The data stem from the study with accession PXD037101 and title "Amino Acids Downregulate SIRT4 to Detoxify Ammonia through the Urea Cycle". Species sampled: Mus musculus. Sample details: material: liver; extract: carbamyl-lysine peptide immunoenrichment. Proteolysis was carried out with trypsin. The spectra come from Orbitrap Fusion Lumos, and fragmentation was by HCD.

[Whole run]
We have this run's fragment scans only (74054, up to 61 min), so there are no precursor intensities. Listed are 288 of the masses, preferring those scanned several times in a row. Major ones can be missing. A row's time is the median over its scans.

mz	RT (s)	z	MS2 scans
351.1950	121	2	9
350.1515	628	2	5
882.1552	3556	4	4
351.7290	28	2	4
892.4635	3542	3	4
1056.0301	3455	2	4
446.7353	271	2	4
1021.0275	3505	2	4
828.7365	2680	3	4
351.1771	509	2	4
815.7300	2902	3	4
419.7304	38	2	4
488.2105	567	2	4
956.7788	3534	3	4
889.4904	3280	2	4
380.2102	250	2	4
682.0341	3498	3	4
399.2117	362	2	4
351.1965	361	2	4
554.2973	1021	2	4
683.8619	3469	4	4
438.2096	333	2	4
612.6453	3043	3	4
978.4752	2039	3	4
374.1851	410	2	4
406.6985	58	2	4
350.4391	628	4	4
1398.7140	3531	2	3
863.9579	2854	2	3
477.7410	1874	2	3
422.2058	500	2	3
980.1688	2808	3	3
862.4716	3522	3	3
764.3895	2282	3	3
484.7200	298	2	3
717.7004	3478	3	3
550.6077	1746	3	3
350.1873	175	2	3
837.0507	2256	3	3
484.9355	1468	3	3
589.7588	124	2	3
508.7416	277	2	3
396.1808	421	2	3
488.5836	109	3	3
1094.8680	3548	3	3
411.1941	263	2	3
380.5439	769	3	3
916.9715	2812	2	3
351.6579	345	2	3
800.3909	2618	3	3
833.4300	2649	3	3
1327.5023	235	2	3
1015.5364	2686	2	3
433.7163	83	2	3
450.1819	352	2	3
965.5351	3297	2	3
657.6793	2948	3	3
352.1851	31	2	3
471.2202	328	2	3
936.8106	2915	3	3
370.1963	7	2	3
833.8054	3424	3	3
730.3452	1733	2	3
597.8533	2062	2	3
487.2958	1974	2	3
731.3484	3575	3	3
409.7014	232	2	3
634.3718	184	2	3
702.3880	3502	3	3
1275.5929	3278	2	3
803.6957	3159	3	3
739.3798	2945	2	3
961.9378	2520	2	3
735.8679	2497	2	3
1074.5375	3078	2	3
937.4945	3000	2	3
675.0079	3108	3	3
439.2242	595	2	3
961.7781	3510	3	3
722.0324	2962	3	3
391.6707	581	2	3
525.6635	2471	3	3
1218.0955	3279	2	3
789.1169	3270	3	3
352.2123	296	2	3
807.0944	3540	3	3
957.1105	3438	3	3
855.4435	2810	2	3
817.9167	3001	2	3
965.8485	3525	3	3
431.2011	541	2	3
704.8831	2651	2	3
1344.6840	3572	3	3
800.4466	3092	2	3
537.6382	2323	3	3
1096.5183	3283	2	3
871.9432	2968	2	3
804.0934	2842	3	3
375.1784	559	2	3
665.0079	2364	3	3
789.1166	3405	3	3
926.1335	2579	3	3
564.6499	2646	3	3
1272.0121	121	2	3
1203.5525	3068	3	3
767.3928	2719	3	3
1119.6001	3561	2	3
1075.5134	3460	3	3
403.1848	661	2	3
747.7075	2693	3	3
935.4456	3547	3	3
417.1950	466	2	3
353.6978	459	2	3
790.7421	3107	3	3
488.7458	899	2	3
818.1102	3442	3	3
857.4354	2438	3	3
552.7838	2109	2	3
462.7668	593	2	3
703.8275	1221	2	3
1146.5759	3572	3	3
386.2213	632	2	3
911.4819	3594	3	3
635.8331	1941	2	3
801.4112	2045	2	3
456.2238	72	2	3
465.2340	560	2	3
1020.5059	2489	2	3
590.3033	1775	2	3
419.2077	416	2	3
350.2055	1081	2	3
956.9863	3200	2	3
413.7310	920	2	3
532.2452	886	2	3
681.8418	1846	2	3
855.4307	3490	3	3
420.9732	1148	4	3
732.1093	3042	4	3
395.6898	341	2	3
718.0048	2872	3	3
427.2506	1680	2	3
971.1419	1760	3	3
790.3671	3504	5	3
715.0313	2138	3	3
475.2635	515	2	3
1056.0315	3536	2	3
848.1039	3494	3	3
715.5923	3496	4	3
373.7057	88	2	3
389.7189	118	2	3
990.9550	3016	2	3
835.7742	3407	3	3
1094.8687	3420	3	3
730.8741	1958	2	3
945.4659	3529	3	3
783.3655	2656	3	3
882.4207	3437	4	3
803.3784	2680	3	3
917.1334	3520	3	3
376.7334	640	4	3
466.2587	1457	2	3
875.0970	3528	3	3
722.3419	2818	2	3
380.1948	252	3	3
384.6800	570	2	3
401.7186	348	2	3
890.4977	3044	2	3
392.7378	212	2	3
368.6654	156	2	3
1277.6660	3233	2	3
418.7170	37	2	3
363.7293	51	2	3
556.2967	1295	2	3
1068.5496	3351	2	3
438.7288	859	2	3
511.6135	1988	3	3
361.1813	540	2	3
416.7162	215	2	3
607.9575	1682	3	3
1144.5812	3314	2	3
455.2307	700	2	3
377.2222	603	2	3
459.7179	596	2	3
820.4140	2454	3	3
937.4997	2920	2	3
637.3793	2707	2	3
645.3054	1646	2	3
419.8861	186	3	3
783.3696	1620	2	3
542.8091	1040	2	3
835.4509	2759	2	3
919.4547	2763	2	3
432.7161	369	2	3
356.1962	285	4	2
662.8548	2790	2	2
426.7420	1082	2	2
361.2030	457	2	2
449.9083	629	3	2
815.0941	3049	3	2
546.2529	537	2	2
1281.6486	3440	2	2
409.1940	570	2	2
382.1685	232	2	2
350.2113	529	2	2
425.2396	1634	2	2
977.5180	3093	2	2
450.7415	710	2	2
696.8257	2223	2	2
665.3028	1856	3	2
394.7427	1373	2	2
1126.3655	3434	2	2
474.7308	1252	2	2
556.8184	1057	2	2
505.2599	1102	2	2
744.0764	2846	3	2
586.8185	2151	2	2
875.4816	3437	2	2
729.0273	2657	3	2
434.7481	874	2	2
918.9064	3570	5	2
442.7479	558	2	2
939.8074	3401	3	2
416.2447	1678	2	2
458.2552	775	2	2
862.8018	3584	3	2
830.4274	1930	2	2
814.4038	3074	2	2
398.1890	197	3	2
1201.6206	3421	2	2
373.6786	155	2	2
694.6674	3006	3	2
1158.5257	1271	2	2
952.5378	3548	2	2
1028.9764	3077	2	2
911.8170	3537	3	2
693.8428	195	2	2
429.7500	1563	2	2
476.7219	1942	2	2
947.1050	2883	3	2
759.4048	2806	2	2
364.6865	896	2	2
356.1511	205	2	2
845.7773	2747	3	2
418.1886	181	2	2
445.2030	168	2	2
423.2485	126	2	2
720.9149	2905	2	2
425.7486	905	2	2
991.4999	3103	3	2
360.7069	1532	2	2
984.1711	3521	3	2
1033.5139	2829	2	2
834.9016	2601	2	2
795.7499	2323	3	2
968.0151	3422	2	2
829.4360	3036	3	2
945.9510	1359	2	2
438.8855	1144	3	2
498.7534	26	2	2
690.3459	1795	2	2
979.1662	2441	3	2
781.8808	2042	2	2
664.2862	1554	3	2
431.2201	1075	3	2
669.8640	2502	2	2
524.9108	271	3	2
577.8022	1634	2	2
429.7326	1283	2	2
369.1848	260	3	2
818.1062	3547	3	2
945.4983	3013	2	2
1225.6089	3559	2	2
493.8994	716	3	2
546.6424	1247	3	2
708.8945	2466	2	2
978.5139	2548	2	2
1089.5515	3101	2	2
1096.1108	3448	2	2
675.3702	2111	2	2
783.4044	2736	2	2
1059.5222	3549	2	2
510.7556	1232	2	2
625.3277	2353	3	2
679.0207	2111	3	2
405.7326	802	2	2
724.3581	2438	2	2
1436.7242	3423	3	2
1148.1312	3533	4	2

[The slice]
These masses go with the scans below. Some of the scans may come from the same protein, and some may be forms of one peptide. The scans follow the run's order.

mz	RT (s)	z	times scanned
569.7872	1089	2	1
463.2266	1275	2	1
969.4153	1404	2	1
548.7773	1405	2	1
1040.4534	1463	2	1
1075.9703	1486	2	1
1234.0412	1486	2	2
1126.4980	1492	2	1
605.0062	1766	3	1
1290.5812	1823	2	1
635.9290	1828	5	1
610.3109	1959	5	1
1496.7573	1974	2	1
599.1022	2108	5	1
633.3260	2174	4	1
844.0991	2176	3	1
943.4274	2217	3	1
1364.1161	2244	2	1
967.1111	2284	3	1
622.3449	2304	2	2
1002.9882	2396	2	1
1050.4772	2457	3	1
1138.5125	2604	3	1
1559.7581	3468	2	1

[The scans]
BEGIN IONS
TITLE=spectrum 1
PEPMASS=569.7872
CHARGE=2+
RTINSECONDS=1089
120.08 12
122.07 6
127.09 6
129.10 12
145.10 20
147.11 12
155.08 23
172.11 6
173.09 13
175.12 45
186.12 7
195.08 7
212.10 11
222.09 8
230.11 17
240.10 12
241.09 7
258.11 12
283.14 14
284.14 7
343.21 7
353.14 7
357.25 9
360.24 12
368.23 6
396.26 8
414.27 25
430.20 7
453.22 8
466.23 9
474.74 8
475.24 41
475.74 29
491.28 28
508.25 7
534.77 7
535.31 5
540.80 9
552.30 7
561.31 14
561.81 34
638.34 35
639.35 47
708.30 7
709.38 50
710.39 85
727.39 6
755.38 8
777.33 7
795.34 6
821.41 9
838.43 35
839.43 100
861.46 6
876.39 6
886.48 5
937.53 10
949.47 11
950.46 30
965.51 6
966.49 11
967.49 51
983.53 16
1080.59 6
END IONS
Potential peptides:
1. ATQEAFMK(cam)R: 0.75
2. none of these: 0.25
Labelled peaks:
  120.08 Imm-F
  145.10 a(2)
  155.08 b(2)-18
  173.09 b(2)
  175.12 y(1)
  283.14 b(3)-18
  343.21 y(2)-17
  360.24 y(2)
  430.20 b(4)
  474.74 y(7)-18^2+
  491.28 y(3)
  638.34 y(4)
  709.38 y(5)
  838.43 y(6)
  949.47 y(7)-17
  966.49 y(7)

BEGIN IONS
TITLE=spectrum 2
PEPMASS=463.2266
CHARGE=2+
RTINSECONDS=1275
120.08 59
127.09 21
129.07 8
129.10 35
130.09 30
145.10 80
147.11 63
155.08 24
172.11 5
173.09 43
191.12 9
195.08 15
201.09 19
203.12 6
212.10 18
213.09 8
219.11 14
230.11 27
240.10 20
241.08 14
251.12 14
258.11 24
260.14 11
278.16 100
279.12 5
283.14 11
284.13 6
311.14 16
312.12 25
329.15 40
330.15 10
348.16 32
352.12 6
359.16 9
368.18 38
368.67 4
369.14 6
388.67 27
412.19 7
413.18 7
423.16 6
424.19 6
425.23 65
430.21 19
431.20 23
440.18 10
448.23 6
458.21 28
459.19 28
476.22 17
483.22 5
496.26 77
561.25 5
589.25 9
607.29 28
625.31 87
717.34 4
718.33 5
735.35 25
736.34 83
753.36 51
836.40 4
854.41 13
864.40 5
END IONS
Potential peptides:
1. ATQEAFMK: 0.99
Labelled peaks:
  120.08 Imm-F
  129.10 y(1)-18
  130.09 y(1)-17
  145.10 a(2)
  147.11 y(1)
  155.08 b(2)-18
  173.09 b(2)
  191.12 int. AF-28
  201.09 int. EA
  212.10 int. TQ-18
  219.11 int. AF
  230.11 int. TQ
  240.10 int. QE-18
  251.12 int. FM-28
  258.11 int. QE
  260.14 y(2)-18
  278.16 y(2)
  279.12 int. FM
  283.14 b(3)-18
  284.13 b(3)-17
  311.14 int. QEA-18
  329.15 int. QEA
  330.15 int. EAF-18
  348.16 int. EAF
  368.18 y(6)-18^2+
  368.67 y(6)-17^2+
  412.19 b(4)-18
  425.23 y(3)
  476.22 int. QEAF
  483.22 b(5)-18
  496.26 y(4)
  625.31 y(5)
  735.35 y(6)-18
  736.34 y(6)-17
  753.36 y(6)
  836.40 y(7)-18
  854.41 y(7)

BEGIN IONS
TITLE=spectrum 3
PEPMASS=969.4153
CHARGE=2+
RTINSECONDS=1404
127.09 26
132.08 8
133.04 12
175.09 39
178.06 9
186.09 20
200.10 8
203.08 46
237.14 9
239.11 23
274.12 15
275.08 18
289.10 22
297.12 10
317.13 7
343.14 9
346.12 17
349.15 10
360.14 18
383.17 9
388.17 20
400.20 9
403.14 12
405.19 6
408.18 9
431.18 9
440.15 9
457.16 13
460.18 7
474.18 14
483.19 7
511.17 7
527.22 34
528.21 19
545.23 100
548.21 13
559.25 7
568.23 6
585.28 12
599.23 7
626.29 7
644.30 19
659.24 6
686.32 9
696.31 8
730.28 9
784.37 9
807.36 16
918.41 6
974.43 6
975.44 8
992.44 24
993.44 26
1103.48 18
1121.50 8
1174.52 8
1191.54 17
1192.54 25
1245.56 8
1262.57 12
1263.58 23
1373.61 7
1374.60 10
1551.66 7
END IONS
Potential peptides:
1. AMANC(cam)QAAQGQYVHTGSSG: 0.99
Labelled peaks:
  133.04 Imm-C(cam)
  175.09 a(2)
  186.09 int. AN
  200.10 int. QA
  203.08 b(2)
  237.14 int. VH
  239.11 int. HT
  274.12 b(3)
  275.08 int. NC(cam)
  289.10 int. C(cam)Q
  317.13 int. MAN
  346.12 int. ANC(cam)
  349.15 int. GQY
  383.17 int. HTGS
  388.17 b(4)
  400.20 int. YVH
  408.18 y(5)
  527.22 y(6)-18
  545.23 y(6)
  626.29 y(7)-18
  644.30 y(7)
  807.36 y(8)
  974.43 y(10)-18
  975.44 y(10)-18 13C
  992.44 y(10)
  993.44 y(10) 13C
  1103.48 y(11)-17
  1174.52 y(12)-17
  1191.54 y(12)
  1192.54 y(12) 13C
  1245.56 y(13)-17
  1262.57 y(13)
  1373.61 y(14)-17
  1374.60 y(14)-17 13C

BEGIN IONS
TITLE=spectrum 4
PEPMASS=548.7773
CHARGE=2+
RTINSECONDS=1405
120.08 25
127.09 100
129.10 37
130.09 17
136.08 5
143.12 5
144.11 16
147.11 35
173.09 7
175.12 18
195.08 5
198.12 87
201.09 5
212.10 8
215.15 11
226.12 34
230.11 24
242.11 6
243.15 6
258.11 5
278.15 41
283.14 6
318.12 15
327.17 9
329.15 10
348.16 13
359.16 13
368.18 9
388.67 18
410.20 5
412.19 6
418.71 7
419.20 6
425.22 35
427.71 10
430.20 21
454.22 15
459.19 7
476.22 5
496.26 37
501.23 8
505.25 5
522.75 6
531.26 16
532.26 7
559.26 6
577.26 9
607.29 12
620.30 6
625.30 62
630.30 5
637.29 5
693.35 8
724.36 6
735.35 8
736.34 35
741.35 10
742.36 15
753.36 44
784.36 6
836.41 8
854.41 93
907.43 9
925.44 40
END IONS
Relative to scan 2, this peptide measures about 171.10 Da heavier. Recurring here: scan 2's y(1), y(2), y(3), y(4), y(5), y(6) and y(7).
Potential peptides:
1. K(carb)ATQEAFMK: 0.80
2. (carb)-KATQEAFMK: 0.10
The site of the modification is ambiguous.
Labelled peaks under the best match:
  120.08 Imm-F
  129.10 y(1)-18
  130.09 y(1)-17
  144.11 a(1)
  147.11 y(1)
  173.09 int. AT
  201.09 int. EA
  212.10 int. TQ-18
  215.15 a(2)
  226.12 b(2)-17
  230.11 int. TQ
  243.15 b(2)
  258.11 int. QE
  278.15 y(2)
  327.17 b(3)-17
  329.15 int. QEA
  359.16 int. TQE
  368.18 y(6)-18^2+
  418.71 y(7)-18^2+
  419.20 y(7)-17^2+
  425.22 y(3)
  427.71 y(7)^2+
  430.20 int. ATQE
  454.22 y(8)-18^2+
  476.22 int. QEAF
  496.26 y(4)
  607.29 y(5)-18
  625.30 y(5)
  735.35 y(6)-18
  736.34 y(6)-17
  753.36 y(6)
  836.41 y(7)-18
  854.41 y(7)
  907.43 y(8)-18
  925.44 y(8)

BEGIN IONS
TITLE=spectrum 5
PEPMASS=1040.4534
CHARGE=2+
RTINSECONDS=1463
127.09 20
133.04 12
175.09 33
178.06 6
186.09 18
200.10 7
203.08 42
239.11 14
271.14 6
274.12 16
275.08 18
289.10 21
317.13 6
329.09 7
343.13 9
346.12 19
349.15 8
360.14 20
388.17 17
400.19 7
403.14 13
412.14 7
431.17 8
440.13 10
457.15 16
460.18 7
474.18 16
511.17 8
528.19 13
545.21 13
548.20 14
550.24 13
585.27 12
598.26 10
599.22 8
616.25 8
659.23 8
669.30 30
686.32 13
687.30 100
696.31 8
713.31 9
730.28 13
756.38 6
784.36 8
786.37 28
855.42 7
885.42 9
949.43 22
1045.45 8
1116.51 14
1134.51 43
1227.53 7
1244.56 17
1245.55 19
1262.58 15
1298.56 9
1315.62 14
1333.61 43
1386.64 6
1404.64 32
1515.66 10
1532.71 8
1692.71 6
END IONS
Compared with scan 3, the neutral mass is about 142.08 Da heavier. Shared peaks include scan 3's b(2), b(3) and b(4). Moved by the same mass: that scan's y(5) to 550.24 (y(7) here), y(6) to 687.30 (y(8) here), y(7) to 786.37 (y(9) here), y(8) to 949.43 (y(10) here), y(10) to 1134.51 (y(12) here).
Potential peptides:
1. AMANC(cam)QAAQGQYVHTGSSGAA: 0.99
Labelled peaks:
  133.04 Imm-C(cam)
  175.09 a(2)
  186.09 int. AN
  200.10 y(3)-18
  203.08 b(2)
  239.11 int. HT
  271.14 int. QAA
  274.12 b(3)
  275.08 int. NC(cam)
  289.10 int. C(cam)Q
  317.13 int. MAN
  346.12 int. ANC(cam)
  349.15 int. GQY
  388.17 b(4)
  403.14 int. NC(cam)Q
  431.17 int. C(cam)QAA
  474.18 int. ANC(cam)Q
  548.20 b(5)
  550.24 y(7)
  659.23 b(6)-17
  669.30 y(8)-18
  687.30 y(8)
  730.28 b(7)-17
  786.37 y(9)
  949.43 y(10)
  1116.51 y(12)-18
  1134.51 y(12)
  1244.56 y(13)-18
  1245.55 y(13)-17
  1262.58 y(13)
  1315.62 y(14)-18
  1333.61 y(14)
  1386.64 y(15)-18
  1404.64 y(15)
  1515.66 y(16)-17
  1532.71 y(16)
  1692.71 y(17)

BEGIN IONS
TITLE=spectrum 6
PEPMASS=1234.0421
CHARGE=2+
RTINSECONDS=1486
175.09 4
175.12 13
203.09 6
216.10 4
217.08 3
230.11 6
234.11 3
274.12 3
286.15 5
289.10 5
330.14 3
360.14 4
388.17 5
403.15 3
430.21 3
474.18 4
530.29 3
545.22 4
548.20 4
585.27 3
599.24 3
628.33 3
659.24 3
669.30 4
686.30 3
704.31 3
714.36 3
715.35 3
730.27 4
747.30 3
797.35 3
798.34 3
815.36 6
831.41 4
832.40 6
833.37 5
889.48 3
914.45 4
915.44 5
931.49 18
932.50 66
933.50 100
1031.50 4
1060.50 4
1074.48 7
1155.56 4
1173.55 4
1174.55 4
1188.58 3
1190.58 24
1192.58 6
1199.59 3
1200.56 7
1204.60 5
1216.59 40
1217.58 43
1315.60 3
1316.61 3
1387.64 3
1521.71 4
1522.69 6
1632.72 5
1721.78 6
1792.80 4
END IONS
Against scan 5, the neutral mass is about 387.18 Da heavier. The peaks in common include that scan's b(2), b(3), b(4) and b(5). Moved by the same mass: that scan's y(8) to 1074.48 (y(12) here), y(9) to 1173.55 (y(13) here), y(12) to 1521.71 (y(16) here).
Potential peptides:
1. AMANC(cam)QAAQGQYVHTGSSGAAATQS: 0.90
Labelled peaks:
  175.09 a(2)
  203.09 b(2)
  216.10 y(2)-18
  217.08 y(2)-17
  234.11 y(2)
  274.12 b(3)
  388.17 b(4)
  548.20 b(5)
  659.24 b(6)-17
  730.27 b(7)-17
  747.30 b(7)
  1074.48 y(12)
  1155.56 y(13)-18
  1173.55 y(13)
  1174.55 y(13) 13C
  1521.71 y(16)
  1632.72 y(17)-17

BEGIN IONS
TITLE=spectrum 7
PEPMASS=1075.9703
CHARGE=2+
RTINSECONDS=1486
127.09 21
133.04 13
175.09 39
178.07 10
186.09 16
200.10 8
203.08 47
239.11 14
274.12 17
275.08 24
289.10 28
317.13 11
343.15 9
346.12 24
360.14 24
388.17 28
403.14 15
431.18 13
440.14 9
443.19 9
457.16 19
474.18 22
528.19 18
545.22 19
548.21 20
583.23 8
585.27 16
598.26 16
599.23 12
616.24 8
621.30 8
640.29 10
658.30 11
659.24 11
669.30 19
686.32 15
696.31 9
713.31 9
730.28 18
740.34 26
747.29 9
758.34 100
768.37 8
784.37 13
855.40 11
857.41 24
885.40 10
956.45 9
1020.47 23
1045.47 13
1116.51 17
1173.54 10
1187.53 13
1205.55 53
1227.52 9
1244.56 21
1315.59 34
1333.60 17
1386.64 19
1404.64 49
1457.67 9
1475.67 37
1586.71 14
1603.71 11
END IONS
Compared with scan 5, the neutral mass is about 71.03 Da heavier. Recurring here: that scan's b(2), b(3), b(4) and b(5). Moved by the same mass: scan 5's y(8) to 758.34 (y(9) here), y(9) to 857.41 (y(10) here), y(10) to 1020.47 (y(11) here), y(12) to 1205.55 (y(13) here), y(13) to 1333.60 (y(14) here).
Potential peptides:
1. AMANC(cam)QAAQGQYVHTGSSGAAA: 0.99
Labelled peaks:
  133.04 Imm-C(cam)
  175.09 a(2)
  186.09 int. AN
  200.10 int. QA
  203.08 b(2)
  239.11 int. HT
  274.12 b(3)
  275.08 int. NC(cam)
  289.10 int. C(cam)Q
  317.13 int. MAN
  346.12 int. ANC(cam)
  388.17 b(4)
  403.14 int. NC(cam)Q
  548.21 b(5)
  658.30 y(14)-18^2+
  659.24 b(6)-17
  730.28 b(7)-17
  740.34 y(9)-18
  747.29 b(7)
  758.34 y(9)
  857.41 y(10)
  1020.47 y(11)
  1187.53 y(13)-18
  1205.55 y(13)
  1315.59 y(14)-18
  1333.60 y(14)
  1386.64 y(15)-18
  1404.64 y(15)
  1457.67 y(16)-18
  1475.67 y(16)
  1586.71 y(17)-17

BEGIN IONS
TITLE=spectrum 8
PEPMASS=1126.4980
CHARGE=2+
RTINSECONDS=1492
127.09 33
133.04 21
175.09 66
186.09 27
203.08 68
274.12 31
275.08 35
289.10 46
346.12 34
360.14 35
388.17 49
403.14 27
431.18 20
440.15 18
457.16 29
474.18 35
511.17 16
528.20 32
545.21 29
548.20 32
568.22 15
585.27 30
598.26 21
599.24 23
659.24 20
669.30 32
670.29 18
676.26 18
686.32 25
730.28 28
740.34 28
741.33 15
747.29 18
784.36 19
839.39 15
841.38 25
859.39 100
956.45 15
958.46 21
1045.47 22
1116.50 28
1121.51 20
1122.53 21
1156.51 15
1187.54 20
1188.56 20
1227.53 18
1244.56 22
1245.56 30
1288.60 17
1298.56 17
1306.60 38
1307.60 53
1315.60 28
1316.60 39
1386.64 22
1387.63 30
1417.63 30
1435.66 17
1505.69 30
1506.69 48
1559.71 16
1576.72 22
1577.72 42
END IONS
Compared with scan 7, the neutral mass is about 101.06 Da heavier. Shared peaks include that scan's b(2), b(3), b(4), b(5) and b(7). Moved by the same mass: scan 7's y(9) to 859.39 (y(10) here), y(10) to 958.46 (y(11) here), y(11) to 1121.51 (y(12) here), y(13) to 1306.60 (y(14) here), y(15) to 1505.69 (y(16) here).
Potential peptides:
1. AMANC(cam)QAAQGQYVHTGSSGAAAT: 0.90
Labelled peaks:
  133.04 Imm-C(cam)
  175.09 a(2)
  203.08 b(2)
  274.12 b(3)
  346.12 int. ANC(cam)
  388.17 b(4)
  403.14 int. NC(cam)Q
  548.20 b(5)
  659.24 b(6)-17
  676.26 b(6)
  730.28 b(7)-17
  747.29 b(7)
  841.38 y(10)-18
  859.39 y(10)
  958.46 y(11)
  1121.51 y(12)
  1288.60 y(14)-18
  1306.60 y(14)
  1307.60 y(14) 13C
  1417.63 y(15)-17
  1505.69 y(16)
  1506.69 y(16) 13C
  1559.71 y(17)-17
  1576.72 y(17)

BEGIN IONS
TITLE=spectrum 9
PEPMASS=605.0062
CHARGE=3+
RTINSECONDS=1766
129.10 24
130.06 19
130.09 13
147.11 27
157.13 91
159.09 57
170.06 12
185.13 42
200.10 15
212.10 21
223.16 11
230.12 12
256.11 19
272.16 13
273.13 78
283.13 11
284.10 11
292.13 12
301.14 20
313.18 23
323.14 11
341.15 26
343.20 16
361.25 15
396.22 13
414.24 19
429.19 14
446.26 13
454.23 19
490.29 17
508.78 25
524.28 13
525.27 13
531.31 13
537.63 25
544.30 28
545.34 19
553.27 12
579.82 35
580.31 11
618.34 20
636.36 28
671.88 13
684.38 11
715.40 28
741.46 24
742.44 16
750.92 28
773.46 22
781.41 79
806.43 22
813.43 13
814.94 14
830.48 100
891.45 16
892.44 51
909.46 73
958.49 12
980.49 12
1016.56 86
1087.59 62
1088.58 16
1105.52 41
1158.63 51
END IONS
Potential peptides:
1. ALQASALAAWGGKAANK(cam)K: 0.60
2. ALQASALAAWGGK(cam)AANKK: 0.15
3. none of these: 0.25
The site of the modification is ambiguous.
Labelled peaks under the best match:
  129.10 y(1)-18
  130.09 y(1)-17
  147.11 y(1)
  157.13 a(2)
  159.09 Imm-W
  185.13 b(2)
  200.10 int. QA
  272.16 int. SAL
  313.18 b(3)
  343.20 int. ASAL
  454.23 b(5)-17
  508.78 y(9)^2+
  524.28 b(6)-18
  525.27 b(6)-17
  544.30 y(10)^2+
  579.82 y(11)^2+
  636.36 y(12)^2+
  671.88 y(13)^2+
  684.38 b(15)^2+
  715.40 y(14)^2+
  750.92 y(15)^2+
  773.46 y(7)
  806.43 y(16)-17^2+
  814.94 y(16)^2+
  830.48 y(8)
  1016.56 y(9)
  1087.59 y(10)
  1158.63 y(11)

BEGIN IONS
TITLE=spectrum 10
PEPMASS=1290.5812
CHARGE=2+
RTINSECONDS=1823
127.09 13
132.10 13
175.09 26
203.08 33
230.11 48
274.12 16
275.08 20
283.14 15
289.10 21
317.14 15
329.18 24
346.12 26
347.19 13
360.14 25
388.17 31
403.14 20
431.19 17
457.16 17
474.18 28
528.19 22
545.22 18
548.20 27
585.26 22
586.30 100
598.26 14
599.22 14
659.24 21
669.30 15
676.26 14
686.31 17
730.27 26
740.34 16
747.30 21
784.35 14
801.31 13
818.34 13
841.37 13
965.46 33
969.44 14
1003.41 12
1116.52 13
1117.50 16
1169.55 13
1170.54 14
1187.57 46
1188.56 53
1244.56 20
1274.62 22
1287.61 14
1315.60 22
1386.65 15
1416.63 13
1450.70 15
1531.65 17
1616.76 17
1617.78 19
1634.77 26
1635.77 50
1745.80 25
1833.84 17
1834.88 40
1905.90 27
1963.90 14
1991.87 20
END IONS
Against scan 6, the neutral mass is about 113.08 Da heavier. Shared peaks include that scan's b(2), b(3), b(4), b(5) and b(7). Shifted by that mass: that scan's y(2) to 347.19 (y(3) here), y(12) to 1187.57 (y(13) here), y(16) to 1634.77 (y(17) here).
Potential peptides:
1. AMANC(cam)QAAQGQYVHTGSSGAAATQSL: 0.90
Labelled peaks:
  132.10 y(1)
  175.09 a(2)
  203.08 b(2)
  274.12 b(3)
  329.18 y(3)-18
  346.12 int. ANC(cam)
  347.19 y(3)
  360.14 int. C(cam)QA
  388.17 b(4)
  403.14 int. NC(cam)Q
  548.20 b(5)
  676.26 b(6)
  730.27 b(7)-17
  747.30 b(7)
  801.31 b(8)-17
  818.34 b(8)
  1003.41 b(10)
  1117.50 b(23)^2+
  1169.55 y(13)-18
  1170.54 y(13)-17
  1187.57 y(13)
  1188.56 y(13) 13C
  1616.76 y(17)-18
  1617.78 y(17)-17
  1634.77 y(17)
  1635.77 y(17) 13C
  1745.80 y(18)-17
  1833.84 y(19)

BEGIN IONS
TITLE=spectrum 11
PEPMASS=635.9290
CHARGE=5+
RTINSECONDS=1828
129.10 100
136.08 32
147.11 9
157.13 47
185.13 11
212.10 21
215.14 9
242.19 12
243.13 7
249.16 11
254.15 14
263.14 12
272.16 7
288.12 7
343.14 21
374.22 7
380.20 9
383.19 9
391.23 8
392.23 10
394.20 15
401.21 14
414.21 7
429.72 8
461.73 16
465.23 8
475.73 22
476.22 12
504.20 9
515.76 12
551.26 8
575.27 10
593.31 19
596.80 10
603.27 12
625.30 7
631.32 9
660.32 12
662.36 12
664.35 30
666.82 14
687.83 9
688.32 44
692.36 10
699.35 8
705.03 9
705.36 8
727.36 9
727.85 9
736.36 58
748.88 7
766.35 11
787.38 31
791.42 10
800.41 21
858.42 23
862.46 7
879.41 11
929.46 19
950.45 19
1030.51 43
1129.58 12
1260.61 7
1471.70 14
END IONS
Potential peptides:
1. ALNDHHVYLEGTLLKPNMVTAGHAC(cam)TK(cam)K: 0.75
2. none of these: 0.25
Labelled peaks:
  129.10 y(1)-18
  136.08 Imm-Y
  147.11 y(1)
  157.13 a(2)
  185.13 b(2)
  212.10 int. PN
  215.14 int. TL
  242.19 int. LK
  243.13 int. LE
  254.15 int. GTL-18
  263.14 int. VY
  272.16 int. GTL
  343.14 int. PNM
  394.20 b(7)^2+
  401.21 y(6)^2+
  429.72 y(7)^2+
  465.23 y(8)^2+
  475.73 b(8)^2+
  515.76 y(9)^2+
  551.26 b(5)
  593.31 y(4)
  596.80 b(10)^2+
  625.30 b(11)^2+
  660.32 a(6)
  664.35 y(5)
  666.82 b(12)-18^2+
  687.83 y(12)^2+
  688.32 b(6)
  705.03 y(19)^3+
  727.36 y(13)-18^2+
  727.85 y(13)-17^2+
  736.36 y(13)^2+
  787.38 b(7)
  800.41 y(14)^2+
  858.42 y(7)
  929.46 y(8)
  950.45 b(8)
  1030.51 y(9)
  1129.58 y(10)
  1260.61 y(11)
  1471.70 y(13)

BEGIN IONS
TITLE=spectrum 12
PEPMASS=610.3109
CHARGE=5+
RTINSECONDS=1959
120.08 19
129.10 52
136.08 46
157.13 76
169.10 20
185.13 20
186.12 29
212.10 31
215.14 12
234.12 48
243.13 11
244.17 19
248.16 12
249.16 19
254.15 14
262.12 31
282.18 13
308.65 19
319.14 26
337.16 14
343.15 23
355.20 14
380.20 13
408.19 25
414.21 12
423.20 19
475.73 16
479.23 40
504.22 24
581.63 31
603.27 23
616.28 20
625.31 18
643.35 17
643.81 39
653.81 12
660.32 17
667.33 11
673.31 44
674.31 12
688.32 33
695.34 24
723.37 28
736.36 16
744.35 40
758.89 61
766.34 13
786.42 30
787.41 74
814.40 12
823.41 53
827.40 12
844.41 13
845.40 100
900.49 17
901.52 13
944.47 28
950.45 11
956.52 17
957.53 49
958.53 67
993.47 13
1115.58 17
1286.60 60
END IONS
Potential peptides:
1. ALNDHHVYLEGTLLK(cam)PNMVTAGHAC(cam)TK: 0.70
2. none of these: 0.30
Labelled peaks:
  129.10 y(1)-18
  136.08 Imm-Y
  157.13 a(2)
  185.13 b(2)
  212.10 int. PN
  215.14 int. TL
  243.13 int. LE
  248.16 y(2)
  308.65 y(5)^2+
  337.16 y(6)^2+
  343.15 int. PNM
  408.19 y(3)
  414.21 b(4)
  423.20 y(8)^2+
  475.73 b(8)^2+
  479.23 y(4)
  616.28 y(5)
  625.31 b(11)^2+
  643.81 y(12)^2+
  673.31 y(6)
  688.32 b(6)
  723.37 b(13)-18^2+
  736.36 y(13)^2+
  744.35 y(7)
  787.41 y(21)^3+
  827.40 y(8)-18
  845.40 y(8)
  944.47 y(9)
  950.45 b(8)
  1286.60 y(12)

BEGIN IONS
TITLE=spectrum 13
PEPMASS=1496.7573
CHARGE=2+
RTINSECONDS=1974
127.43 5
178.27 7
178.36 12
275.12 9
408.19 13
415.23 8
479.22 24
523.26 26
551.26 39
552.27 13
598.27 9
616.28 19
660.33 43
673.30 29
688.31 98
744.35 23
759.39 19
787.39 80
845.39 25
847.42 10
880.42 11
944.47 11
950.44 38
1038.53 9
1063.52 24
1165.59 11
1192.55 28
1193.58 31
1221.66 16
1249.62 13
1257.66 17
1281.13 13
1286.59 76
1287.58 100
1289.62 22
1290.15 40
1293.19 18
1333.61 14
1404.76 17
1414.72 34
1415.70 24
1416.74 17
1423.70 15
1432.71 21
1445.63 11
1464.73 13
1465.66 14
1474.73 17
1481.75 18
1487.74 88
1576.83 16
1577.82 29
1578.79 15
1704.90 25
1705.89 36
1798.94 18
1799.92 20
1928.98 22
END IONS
Potential peptides:
1. ALNDHHVYLEGTLLKPNMVTAGHAC(cam)TK with an M+2 precursor: 0.99
Labelled peaks:
  408.19 y(3)
  479.22 y(4)
  523.26 a(5)
  551.26 b(5)
  598.27 y(5)-18
  616.28 y(5)
  673.30 y(6)
  688.31 b(6)
  744.35 y(7)
  759.39 a(7)
  787.39 b(7)
  845.39 y(8)
  944.47 y(9)
  950.44 b(8)
  1063.52 b(9)
  1286.59 y(12)
  1287.58 y(12) 13C
  1333.61 b(12)-17
  1576.83 b(14)
  1577.82 b(14) 13C
  1704.90 b(15)
  1705.89 b(15) 13C
  1798.94 y(17)

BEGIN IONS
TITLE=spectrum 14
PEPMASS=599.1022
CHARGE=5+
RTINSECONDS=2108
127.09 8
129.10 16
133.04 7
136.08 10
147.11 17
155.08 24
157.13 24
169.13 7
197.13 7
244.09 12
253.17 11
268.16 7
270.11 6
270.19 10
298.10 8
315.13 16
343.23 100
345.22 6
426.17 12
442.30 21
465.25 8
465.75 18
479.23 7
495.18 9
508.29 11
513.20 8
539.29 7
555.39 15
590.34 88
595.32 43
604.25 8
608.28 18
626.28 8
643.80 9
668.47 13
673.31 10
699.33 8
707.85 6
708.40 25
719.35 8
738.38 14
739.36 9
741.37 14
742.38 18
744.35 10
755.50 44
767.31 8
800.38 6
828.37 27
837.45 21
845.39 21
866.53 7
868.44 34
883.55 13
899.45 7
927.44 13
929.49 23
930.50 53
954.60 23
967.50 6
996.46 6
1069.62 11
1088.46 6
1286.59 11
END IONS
Potential peptides:
1. ALN(deam)DHHVYLEGTLLKPNMVTAGHAC(cam)TK: 0.65
2. none of these: 0.35
Labelled peaks:
  129.10 y(1)-18
  133.04 Imm-C(cam)
  136.08 Imm-Y
  147.11 y(1)
  157.13 a(2)
  479.23 y(4)
  643.80 y(12)^2+
  673.31 y(6)
  699.33 y(13)-17^2+
  707.85 y(13)^2+
  744.35 y(7)
  828.37 y(8)-17
  845.39 y(8)
  927.44 y(9)-17
  1286.59 y(12)

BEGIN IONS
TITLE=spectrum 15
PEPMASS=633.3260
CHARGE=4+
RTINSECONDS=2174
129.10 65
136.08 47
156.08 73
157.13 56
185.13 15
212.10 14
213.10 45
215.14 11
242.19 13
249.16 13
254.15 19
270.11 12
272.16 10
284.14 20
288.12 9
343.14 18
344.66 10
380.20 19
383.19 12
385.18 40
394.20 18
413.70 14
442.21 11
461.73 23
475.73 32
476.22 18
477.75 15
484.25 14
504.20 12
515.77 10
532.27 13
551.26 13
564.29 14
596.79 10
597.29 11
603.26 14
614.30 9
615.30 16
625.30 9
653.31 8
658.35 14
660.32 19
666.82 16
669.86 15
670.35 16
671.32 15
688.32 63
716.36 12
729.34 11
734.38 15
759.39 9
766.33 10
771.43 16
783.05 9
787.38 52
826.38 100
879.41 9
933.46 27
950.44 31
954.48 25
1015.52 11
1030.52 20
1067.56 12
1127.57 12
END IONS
Potential peptides:
1. ALNDHHVYLEGTLLKPNMVTAGH: 0.99
Labelled peaks:
  136.08 Imm-Y
  156.08 y(1)
  157.13 a(2)
  185.13 b(2)
  212.10 int. PN
  213.10 y(2)
  215.14 int. TL
  242.19 int. LK
  254.15 int. GTL-18
  270.11 int. EGT-18
  272.16 int. GTL
  284.14 y(3)
  288.12 int. EGT
  343.14 int. PNM
  344.66 b(6)^2+
  385.18 y(4)
  394.20 b(7)^2+
  413.70 y(8)^2+
  442.21 int. PNMV
  475.73 b(8)^2+
  477.75 y(9)^2+
  484.25 y(5)
  504.20 int. NDHH
  532.27 b(9)^2+
  551.26 b(5)
  596.79 b(10)^2+
  597.29 y(6)-18
  614.30 int. PNMVTA
  615.30 y(6)
  625.30 b(11)^2+
  660.32 a(6)
  666.82 b(12)-18^2+
  669.86 y(13)^2+
  688.32 b(6)
  729.34 y(7)
  734.38 y(14)^2+
  759.39 a(7)
  787.38 b(7)
  826.38 y(8)
  950.44 b(8)
  954.48 y(9)
  1015.52 b(18)-17^2+
  1067.56 y(10)

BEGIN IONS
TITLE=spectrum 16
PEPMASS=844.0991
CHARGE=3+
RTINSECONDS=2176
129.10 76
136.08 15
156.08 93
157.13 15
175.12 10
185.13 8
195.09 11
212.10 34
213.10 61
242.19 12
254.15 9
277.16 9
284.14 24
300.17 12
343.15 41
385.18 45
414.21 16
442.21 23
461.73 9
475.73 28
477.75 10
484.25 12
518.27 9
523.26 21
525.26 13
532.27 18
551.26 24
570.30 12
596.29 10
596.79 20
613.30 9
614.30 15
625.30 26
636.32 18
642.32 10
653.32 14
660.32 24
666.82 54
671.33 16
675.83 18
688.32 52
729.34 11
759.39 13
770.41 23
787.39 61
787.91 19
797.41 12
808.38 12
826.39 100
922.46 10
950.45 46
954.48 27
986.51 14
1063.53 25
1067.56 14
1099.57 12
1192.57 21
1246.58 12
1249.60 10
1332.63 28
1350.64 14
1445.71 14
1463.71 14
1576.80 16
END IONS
Same neutral mass as scan 15, at another charge and at about the same time. Recurring here: scan 15's y(3), y(4), y(5), y(7), y(8), y(9), y(9)^2+ and y(10).
Potential peptides:
1. ALNDHHVYLEGTLLKPNMVTAGH: 0.99
Labelled peaks:
  136.08 Imm-Y
  156.08 y(1)
  157.13 a(2)
  185.13 b(2)
  195.09 y(2)-18
  212.10 int. PN
  213.10 y(2)
  242.19 int. LK
  277.16 int. YL
  284.14 y(3)
  343.15 int. PNM
  385.18 y(4)
  442.21 int. PNMV
  475.73 b(8)^2+
  477.75 y(9)^2+
  484.25 y(5)
  523.26 b(9)-18^2+
  532.27 b(9)^2+
  551.26 b(5)
  596.79 b(10)^2+
  614.30 int. PNMVTA
  625.30 b(11)^2+
  660.32 a(6)
  666.82 b(12)-18^2+
  675.83 b(12)^2+
  688.32 b(6)
  729.34 y(7)
  759.39 a(7)
  787.39 b(7)
  808.38 y(8)-18
  826.39 y(8)
  950.45 b(8)
  954.48 y(9)
  1063.53 b(9)
  1067.56 y(10)
  1192.57 b(10)
  1249.60 b(11)
  1332.63 b(12)-18
  1350.64 b(12)
  1445.71 b(13)-18
  1463.71 b(13)
  1576.80 b(14)

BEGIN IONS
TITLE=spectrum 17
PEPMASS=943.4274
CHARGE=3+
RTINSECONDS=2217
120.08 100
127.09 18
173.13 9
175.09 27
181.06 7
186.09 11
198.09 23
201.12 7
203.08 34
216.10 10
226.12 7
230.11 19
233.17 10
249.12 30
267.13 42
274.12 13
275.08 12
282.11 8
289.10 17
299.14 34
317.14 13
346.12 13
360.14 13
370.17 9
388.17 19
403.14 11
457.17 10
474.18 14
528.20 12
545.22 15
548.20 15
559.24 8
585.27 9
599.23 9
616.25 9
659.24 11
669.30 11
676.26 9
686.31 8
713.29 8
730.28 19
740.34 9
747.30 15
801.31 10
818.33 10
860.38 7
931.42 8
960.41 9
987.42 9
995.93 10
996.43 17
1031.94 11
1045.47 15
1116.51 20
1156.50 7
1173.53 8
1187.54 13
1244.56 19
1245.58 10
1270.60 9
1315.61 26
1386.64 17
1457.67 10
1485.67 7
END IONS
Relative to scan 10, the neutral mass is about 248.11 Da heavier. The peaks in common include that scan's b(2), b(3), b(4), b(5), b(6), b(7) and b(8).
Potential peptides:
1. AMANC(cam)QAAQGQYVHTGSSGAAATQSLFT: 0.90
Labelled peaks:
  120.08 Imm-F
  175.09 a(2)
  198.09 int. SGA-18
  203.08 b(2)
  216.10 int. SGA
  249.12 y(2)-18
  267.13 y(2)
  274.12 b(3)
  346.12 int. ANC(cam)
  360.14 int. C(cam)QA
  388.17 b(4)
  403.14 int. NC(cam)Q
  474.18 int. ANC(cam)Q
  548.20 b(5)
  659.24 b(6)-17
  676.26 b(6)
  730.28 b(7)-17
  747.30 b(7)
  801.31 b(8)-17
  818.33 b(8)
  960.41 b(19)^2+
  987.42 b(20)-17^2+
  995.93 b(20)^2+
  996.43 b(20)^2+ 13C

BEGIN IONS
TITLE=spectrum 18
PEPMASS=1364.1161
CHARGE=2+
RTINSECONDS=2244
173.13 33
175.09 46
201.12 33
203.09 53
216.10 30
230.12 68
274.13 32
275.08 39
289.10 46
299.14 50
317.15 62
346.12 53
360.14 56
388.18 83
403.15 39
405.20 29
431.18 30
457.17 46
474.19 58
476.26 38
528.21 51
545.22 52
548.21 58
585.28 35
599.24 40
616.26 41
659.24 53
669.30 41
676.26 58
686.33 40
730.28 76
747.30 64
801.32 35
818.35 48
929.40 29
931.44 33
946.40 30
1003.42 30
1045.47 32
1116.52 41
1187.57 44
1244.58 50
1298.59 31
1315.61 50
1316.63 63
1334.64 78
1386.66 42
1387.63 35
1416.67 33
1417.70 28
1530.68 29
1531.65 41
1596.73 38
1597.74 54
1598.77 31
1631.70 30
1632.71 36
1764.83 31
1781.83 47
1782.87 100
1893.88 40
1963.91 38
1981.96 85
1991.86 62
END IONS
Against scan 17, the neutral mass is about 101.04 Da lighter. Shared peaks include that scan's b(2), b(3), b(4), b(5), b(6), b(7) and b(8).
Potential peptides:
1. AMANC(cam)QAAQGQYVHTGSSGAAATQSLF: 0.90
Labelled peaks:
  175.09 a(2)
  203.09 b(2)
  216.10 int. SGA
  274.13 b(3)
  299.14 int. TQS-18
  317.15 int. TQS
  346.12 int. ANC(cam)
  388.18 b(4)
  476.26 y(4)-18
  548.21 b(5)
  659.24 b(6)-17
  676.26 b(6)
  730.28 b(7)-17
  747.30 b(7)
  801.32 b(8)-17
  818.35 b(8)
  946.40 b(9)
  1003.42 b(10)
  1316.63 y(14)-18
  1334.64 y(14)
  1416.67 y(15)-17
  1530.68 b(14)
  1631.70 b(15)
  1632.71 b(15) 13C
  1764.83 y(18)-17
  1781.83 y(18)
  1963.91 y(20)-17

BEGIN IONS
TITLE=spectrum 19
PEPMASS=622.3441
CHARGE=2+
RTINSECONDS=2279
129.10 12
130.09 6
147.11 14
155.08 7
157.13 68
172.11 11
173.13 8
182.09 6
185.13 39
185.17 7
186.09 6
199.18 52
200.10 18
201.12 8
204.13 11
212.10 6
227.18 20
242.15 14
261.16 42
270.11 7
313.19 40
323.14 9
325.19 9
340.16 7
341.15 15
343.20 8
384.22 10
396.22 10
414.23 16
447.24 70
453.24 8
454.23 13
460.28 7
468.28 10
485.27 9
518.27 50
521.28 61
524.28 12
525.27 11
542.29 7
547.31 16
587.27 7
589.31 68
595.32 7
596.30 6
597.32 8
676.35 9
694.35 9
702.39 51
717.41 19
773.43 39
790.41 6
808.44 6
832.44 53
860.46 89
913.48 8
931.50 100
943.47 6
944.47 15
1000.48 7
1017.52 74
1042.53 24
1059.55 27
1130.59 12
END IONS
Potential peptides:
1. ALQASALAAWGGK: 0.99
Labelled peaks:
  129.10 y(1)-18
  130.09 y(1)-17
  147.11 y(1)
  157.13 a(2)
  172.11 int. QA-28
  185.13 b(2)
  200.10 int. QA
  204.13 y(2)
  242.15 int. LQ
  261.16 y(3)
  313.19 b(3)
  343.20 int. ASAL
  384.22 b(4)
  447.24 y(4)
  453.24 b(5)-18
  454.23 b(5)-17
  518.27 y(5)
  521.28 y(11)-18^2+
  524.28 b(6)-18
  525.27 b(6)-17
  542.29 b(6)
  589.31 y(6)
  702.39 y(7)
  773.43 y(8)
  860.46 y(9)
  913.48 y(10)-18
  931.50 y(10)
  1042.53 y(11)-17
  1059.55 y(11)

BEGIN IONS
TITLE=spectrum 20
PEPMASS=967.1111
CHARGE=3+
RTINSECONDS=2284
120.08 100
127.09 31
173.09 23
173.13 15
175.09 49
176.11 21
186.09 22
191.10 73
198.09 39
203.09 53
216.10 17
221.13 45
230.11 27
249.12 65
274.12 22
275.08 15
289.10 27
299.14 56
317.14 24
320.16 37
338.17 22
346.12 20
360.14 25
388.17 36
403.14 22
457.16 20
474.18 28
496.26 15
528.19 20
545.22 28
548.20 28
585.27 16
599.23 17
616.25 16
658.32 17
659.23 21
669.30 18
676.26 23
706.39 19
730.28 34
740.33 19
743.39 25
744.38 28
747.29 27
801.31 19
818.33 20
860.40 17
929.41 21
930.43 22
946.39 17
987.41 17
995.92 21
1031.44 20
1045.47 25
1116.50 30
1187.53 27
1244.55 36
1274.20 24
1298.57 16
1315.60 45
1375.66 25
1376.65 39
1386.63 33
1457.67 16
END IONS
Against scan 17, the neutral mass is about 71.05 Da heavier. Recurring here: scan 17's b(2), b(3), b(4), b(5), b(6), b(7), b(8) and b(20)^2+.
Potential peptides:
1. AMANC(cam)QAAQGQYVHTGSSGAAATQSLFTA: 0.90
Labelled peaks:
  120.08 Imm-F
  173.09 y(2)-18
  175.09 a(2)
  191.10 y(2)
  198.09 int. SGA-18
  203.09 b(2)
  216.10 int. SGA
  274.12 b(3)
  320.16 y(3)-18
  338.17 y(3)
  346.12 int. ANC(cam)
  388.17 b(4)
  403.14 int. NC(cam)Q
  474.18 int. ANC(cam)Q
  548.20 b(5)
  659.23 b(6)-17
  676.26 b(6)
  730.28 b(7)-17
  747.29 b(7)
  801.31 b(8)-17
  818.33 b(8)
  946.39 b(9)
  987.41 b(20)-17^2+
  995.92 b(20)^2+
  1031.44 b(21)^2+

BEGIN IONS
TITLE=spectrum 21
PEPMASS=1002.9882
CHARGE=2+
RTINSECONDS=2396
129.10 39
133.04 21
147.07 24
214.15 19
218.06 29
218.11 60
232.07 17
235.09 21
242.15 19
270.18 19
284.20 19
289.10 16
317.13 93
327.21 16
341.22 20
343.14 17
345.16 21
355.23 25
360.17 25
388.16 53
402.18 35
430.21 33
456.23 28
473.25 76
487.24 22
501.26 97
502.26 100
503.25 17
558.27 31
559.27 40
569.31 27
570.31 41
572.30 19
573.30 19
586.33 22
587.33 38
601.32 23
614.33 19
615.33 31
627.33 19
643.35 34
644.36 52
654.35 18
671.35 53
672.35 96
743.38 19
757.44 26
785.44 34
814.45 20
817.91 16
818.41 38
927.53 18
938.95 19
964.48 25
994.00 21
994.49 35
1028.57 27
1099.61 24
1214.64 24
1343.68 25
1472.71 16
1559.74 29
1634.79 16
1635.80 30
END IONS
Potential peptides:
1. LSGGMSEEDATLNLNAINR: 0.99
Labelled peaks:
  341.22 int. LNL
  587.33 y(5)
  672.35 y(12)^2+
  814.45 y(7)
  927.53 y(8)
  994.49 prec-17^2+
  1028.57 y(9)
  1099.61 y(10)
  1214.64 y(11)
  1343.68 y(12)
  1472.71 y(13)
  1559.74 y(14)

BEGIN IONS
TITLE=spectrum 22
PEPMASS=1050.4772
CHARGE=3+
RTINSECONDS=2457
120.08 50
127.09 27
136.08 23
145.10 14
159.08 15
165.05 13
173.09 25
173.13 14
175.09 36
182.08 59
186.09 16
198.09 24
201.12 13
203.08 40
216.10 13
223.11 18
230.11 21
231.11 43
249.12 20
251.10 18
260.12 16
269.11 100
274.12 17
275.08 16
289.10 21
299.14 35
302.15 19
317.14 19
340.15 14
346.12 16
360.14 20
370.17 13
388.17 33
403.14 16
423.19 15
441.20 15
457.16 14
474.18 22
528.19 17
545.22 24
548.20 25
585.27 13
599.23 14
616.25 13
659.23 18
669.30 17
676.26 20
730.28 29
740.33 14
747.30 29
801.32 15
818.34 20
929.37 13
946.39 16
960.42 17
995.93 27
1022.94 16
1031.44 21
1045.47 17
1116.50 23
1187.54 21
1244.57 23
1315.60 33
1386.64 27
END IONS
Relative to scan 20, this peptide measures about 250.10 Da heavier. The peaks in common include that scan's b(4), b(5), b(6), b(7), b(8), b(9), b(20)^2+ and b(21)^2+. Shifted by that mass: that scan's y(2) to 441.20 (y(4) here).
Potential peptides:
1. AMANC(cam)QAAQGQYVHTGSSGAAATQSLFTASY: 0.99
Labelled peaks:
  120.08 Imm-F
  136.08 Imm-Y
  145.10 int. AT-28
  159.08 int. TG
  173.09 int. AT
  175.09 a(2)
  182.08 y(1)
  186.09 int. AN
  198.09 int. QS-18
  203.08 b(2)
  216.10 int. QS
  230.11 int. TQ
  231.11 int. FT-18
  249.12 int. FT
  251.10 y(2)-18
  260.12 int. TAS
  269.11 y(2)
  274.12 b(3)
  275.08 int. NC(cam)
  289.10 int. C(cam)Q
  340.15 y(3)
  346.12 int. ANC(cam)
  360.14 int. C(cam)QA
  388.17 b(4)
  403.14 int. NC(cam)Q
  423.19 y(4)-18
  441.20 y(4)
  474.18 int. ANC(cam)Q
  548.20 b(5)
  659.23 b(6)-17
  676.26 b(6)
  730.28 b(7)-17
  747.30 b(7)
  801.32 b(8)-17
  818.34 b(8)
  929.37 b(9)-17
  946.39 b(9)
  960.42 b(19)^2+
  995.93 b(20)^2+
  1022.94 b(21)-17^2+
  1031.44 b(21)^2+

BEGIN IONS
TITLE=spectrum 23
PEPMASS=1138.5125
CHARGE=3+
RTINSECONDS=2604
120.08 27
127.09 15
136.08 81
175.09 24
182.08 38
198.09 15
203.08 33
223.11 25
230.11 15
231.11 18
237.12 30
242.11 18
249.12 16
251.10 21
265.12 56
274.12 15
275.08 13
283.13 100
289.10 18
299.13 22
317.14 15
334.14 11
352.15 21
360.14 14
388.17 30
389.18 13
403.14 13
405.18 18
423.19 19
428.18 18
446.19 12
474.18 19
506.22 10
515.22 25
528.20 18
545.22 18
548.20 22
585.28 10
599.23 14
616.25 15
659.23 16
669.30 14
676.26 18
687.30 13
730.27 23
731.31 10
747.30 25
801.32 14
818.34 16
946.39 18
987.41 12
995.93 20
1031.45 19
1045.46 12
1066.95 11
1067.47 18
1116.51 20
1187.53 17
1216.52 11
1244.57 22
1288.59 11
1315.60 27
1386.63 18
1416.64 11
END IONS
Against scan 22, this peptide measures about 264.11 Da heavier. The peaks in common include that scan's b(5), b(6), b(7), b(8), b(9), b(20)^2+, b(21)^2+ and y(1).
Potential peptides:
1. AMANC(cam)QAAQGQYVHTGSSGAAATQSLFTASYTY: 0.90
Labelled peaks:
  120.08 Imm-F
  136.08 Imm-Y
  175.09 a(2)
  182.08 y(1)
  203.08 b(2)
  223.11 int. SY-28
  230.11 int. TQ
  231.11 int. FT-18
  249.12 int. FT
  251.10 int. SY
  265.12 y(2)-18
  274.12 b(3)
  275.08 int. NC(cam)
  283.13 y(2)
  289.10 int. C(cam)Q
  352.15 int. SYT
  388.17 b(4)
  403.14 int. NC(cam)Q
  423.19 int. TASY
  428.18 y(3)-18
  446.19 y(3)
  474.18 int. ANC(cam)Q
  515.22 y(4)-18
  548.20 b(5)
  659.23 b(6)-17
  676.26 b(6)
  687.30 y(6)-18
  730.27 b(7)-17
  747.30 b(7)
  818.34 b(8)
  946.39 b(9)
  987.41 b(20)-17^2+
  995.93 b(20)^2+
  1031.45 b(21)^2+
  1066.95 b(22)^2+
  1216.52 b(25)-17^2+

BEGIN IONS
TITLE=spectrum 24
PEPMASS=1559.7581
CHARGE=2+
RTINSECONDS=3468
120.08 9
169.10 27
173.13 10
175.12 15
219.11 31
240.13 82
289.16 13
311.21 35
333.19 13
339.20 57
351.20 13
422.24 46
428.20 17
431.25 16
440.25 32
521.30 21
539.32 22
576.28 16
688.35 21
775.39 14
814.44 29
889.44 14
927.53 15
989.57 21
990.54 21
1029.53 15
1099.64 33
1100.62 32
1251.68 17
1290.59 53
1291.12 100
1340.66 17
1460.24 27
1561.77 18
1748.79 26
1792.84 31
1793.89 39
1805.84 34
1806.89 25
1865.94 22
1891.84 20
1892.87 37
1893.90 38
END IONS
Potential peptides:
1. TVPAAVPGIC(cam)FLSGGMSEEDATLN(deam)LNAINR: 0.30
2. TVPAAVPGIC(cam)FLSGGMSEEDATLNLN(deam)AINR: 0.20
3. TVPAAVPGIC(cam)FLSGGMSEEDATLNLNAIN(deam)R: 0.10
4. none of these: 0.40
The site of the modification is ambiguous.
Labelled peaks under the best match:
  120.08 Imm-F
  173.13 a(2)
  175.12 y(1)
  240.13 int. PAA
  289.16 y(2)
  339.20 int. VPAA
  351.20 b(4)-18
  422.24 b(5)-18
  428.20 int. PGIC(cam)
  440.25 b(5)
  521.30 b(6)-18
  539.32 b(6)
  688.35 int. PGIC(cam)FL
  1100.62 y(10)
  1290.59 y(24)^2+
  1748.79 y(16)
  1805.84 y(17)
  1892.87 y(18)

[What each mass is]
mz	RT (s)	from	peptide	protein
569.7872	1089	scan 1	ATQEAFMK(cam)R (uncertain)	Aldob, if the peptide is right
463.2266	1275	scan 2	ATQEAFMK	Aldob
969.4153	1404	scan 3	AMANC(cam)QAAQGQYVHTGSSG	Aldob
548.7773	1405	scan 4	K(carb)ATQEAFMK (site uncertain)	Aldob
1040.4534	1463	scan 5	AMANC(cam)QAAQGQYVHTGSSGAA	Aldob
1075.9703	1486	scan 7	AMANC(cam)QAAQGQYVHTGSSGAAA	Aldob
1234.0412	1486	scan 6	AMANC(cam)QAAQGQYVHTGSSGAAATQS	Aldob
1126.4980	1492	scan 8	AMANC(cam)QAAQGQYVHTGSSGAAAT	Aldob
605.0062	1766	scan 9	ALQASALAAWGGKAANK(cam)K (uncertain)	Aldob, if the peptide is right
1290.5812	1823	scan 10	AMANC(cam)QAAQGQYVHTGSSGAAATQSL	Aldob
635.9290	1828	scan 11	ALNDHHVYLEGTLLKPNMVTAGHAC(cam)TK(cam)K (uncertain)	Aldob, if the peptide is right
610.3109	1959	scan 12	ALNDHHVYLEGTLLK(cam)PNMVTAGHAC(cam)TK (uncertain)	Aldob, if the peptide is right
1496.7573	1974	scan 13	ALNDHHVYLEGTLLKPNMVTAGHAC(cam)TK with an M+2 precursor	Aldob
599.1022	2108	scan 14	ALN(deam)DHHVYLEGTLLKPNMVTAGHAC(cam)TK (uncertain)	Aldob, if the peptide is right
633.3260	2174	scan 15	ALNDHHVYLEGTLLKPNMVTAGH	Aldob
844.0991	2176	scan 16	ALNDHHVYLEGTLLKPNMVTAGH	Aldob
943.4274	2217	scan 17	AMANC(cam)QAAQGQYVHTGSSGAAATQSLFT	Aldob
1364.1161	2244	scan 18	AMANC(cam)QAAQGQYVHTGSSGAAATQSLF	Aldob
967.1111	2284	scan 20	AMANC(cam)QAAQGQYVHTGSSGAAATQSLFTA	Aldob
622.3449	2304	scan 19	ALQASALAAWGGK	Aldob
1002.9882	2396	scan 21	LSGGMSEEDATLNLNAINR	Aldob
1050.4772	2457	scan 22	AMANC(cam)QAAQGQYVHTGSSGAAATQSLFTASY	Aldob
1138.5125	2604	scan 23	AMANC(cam)QAAQGQYVHTGSSGAAATQSLFTASYTY	Aldob
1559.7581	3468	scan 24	TVPAAVPGIC(cam)FLSGGMSEEDATLN(deam)LNAINR (only a guess)	Aldob, if the peptide is right

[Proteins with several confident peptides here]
- Scans 2, 3, 4, 5, 6, 7, 8, 10, 13, 15, 16, 17, 18, 19, 20, 21, 22 and 23: 17 peptides of Fructose-bisphosphate aldolase B (Aldob, Q91Y97). These scans cover residues 216-242, 271-289, 305-317, 322-330 and 332-364 of its 364 residues. Scans 1, 9, 11, 12, 14 and 24 may belong here too.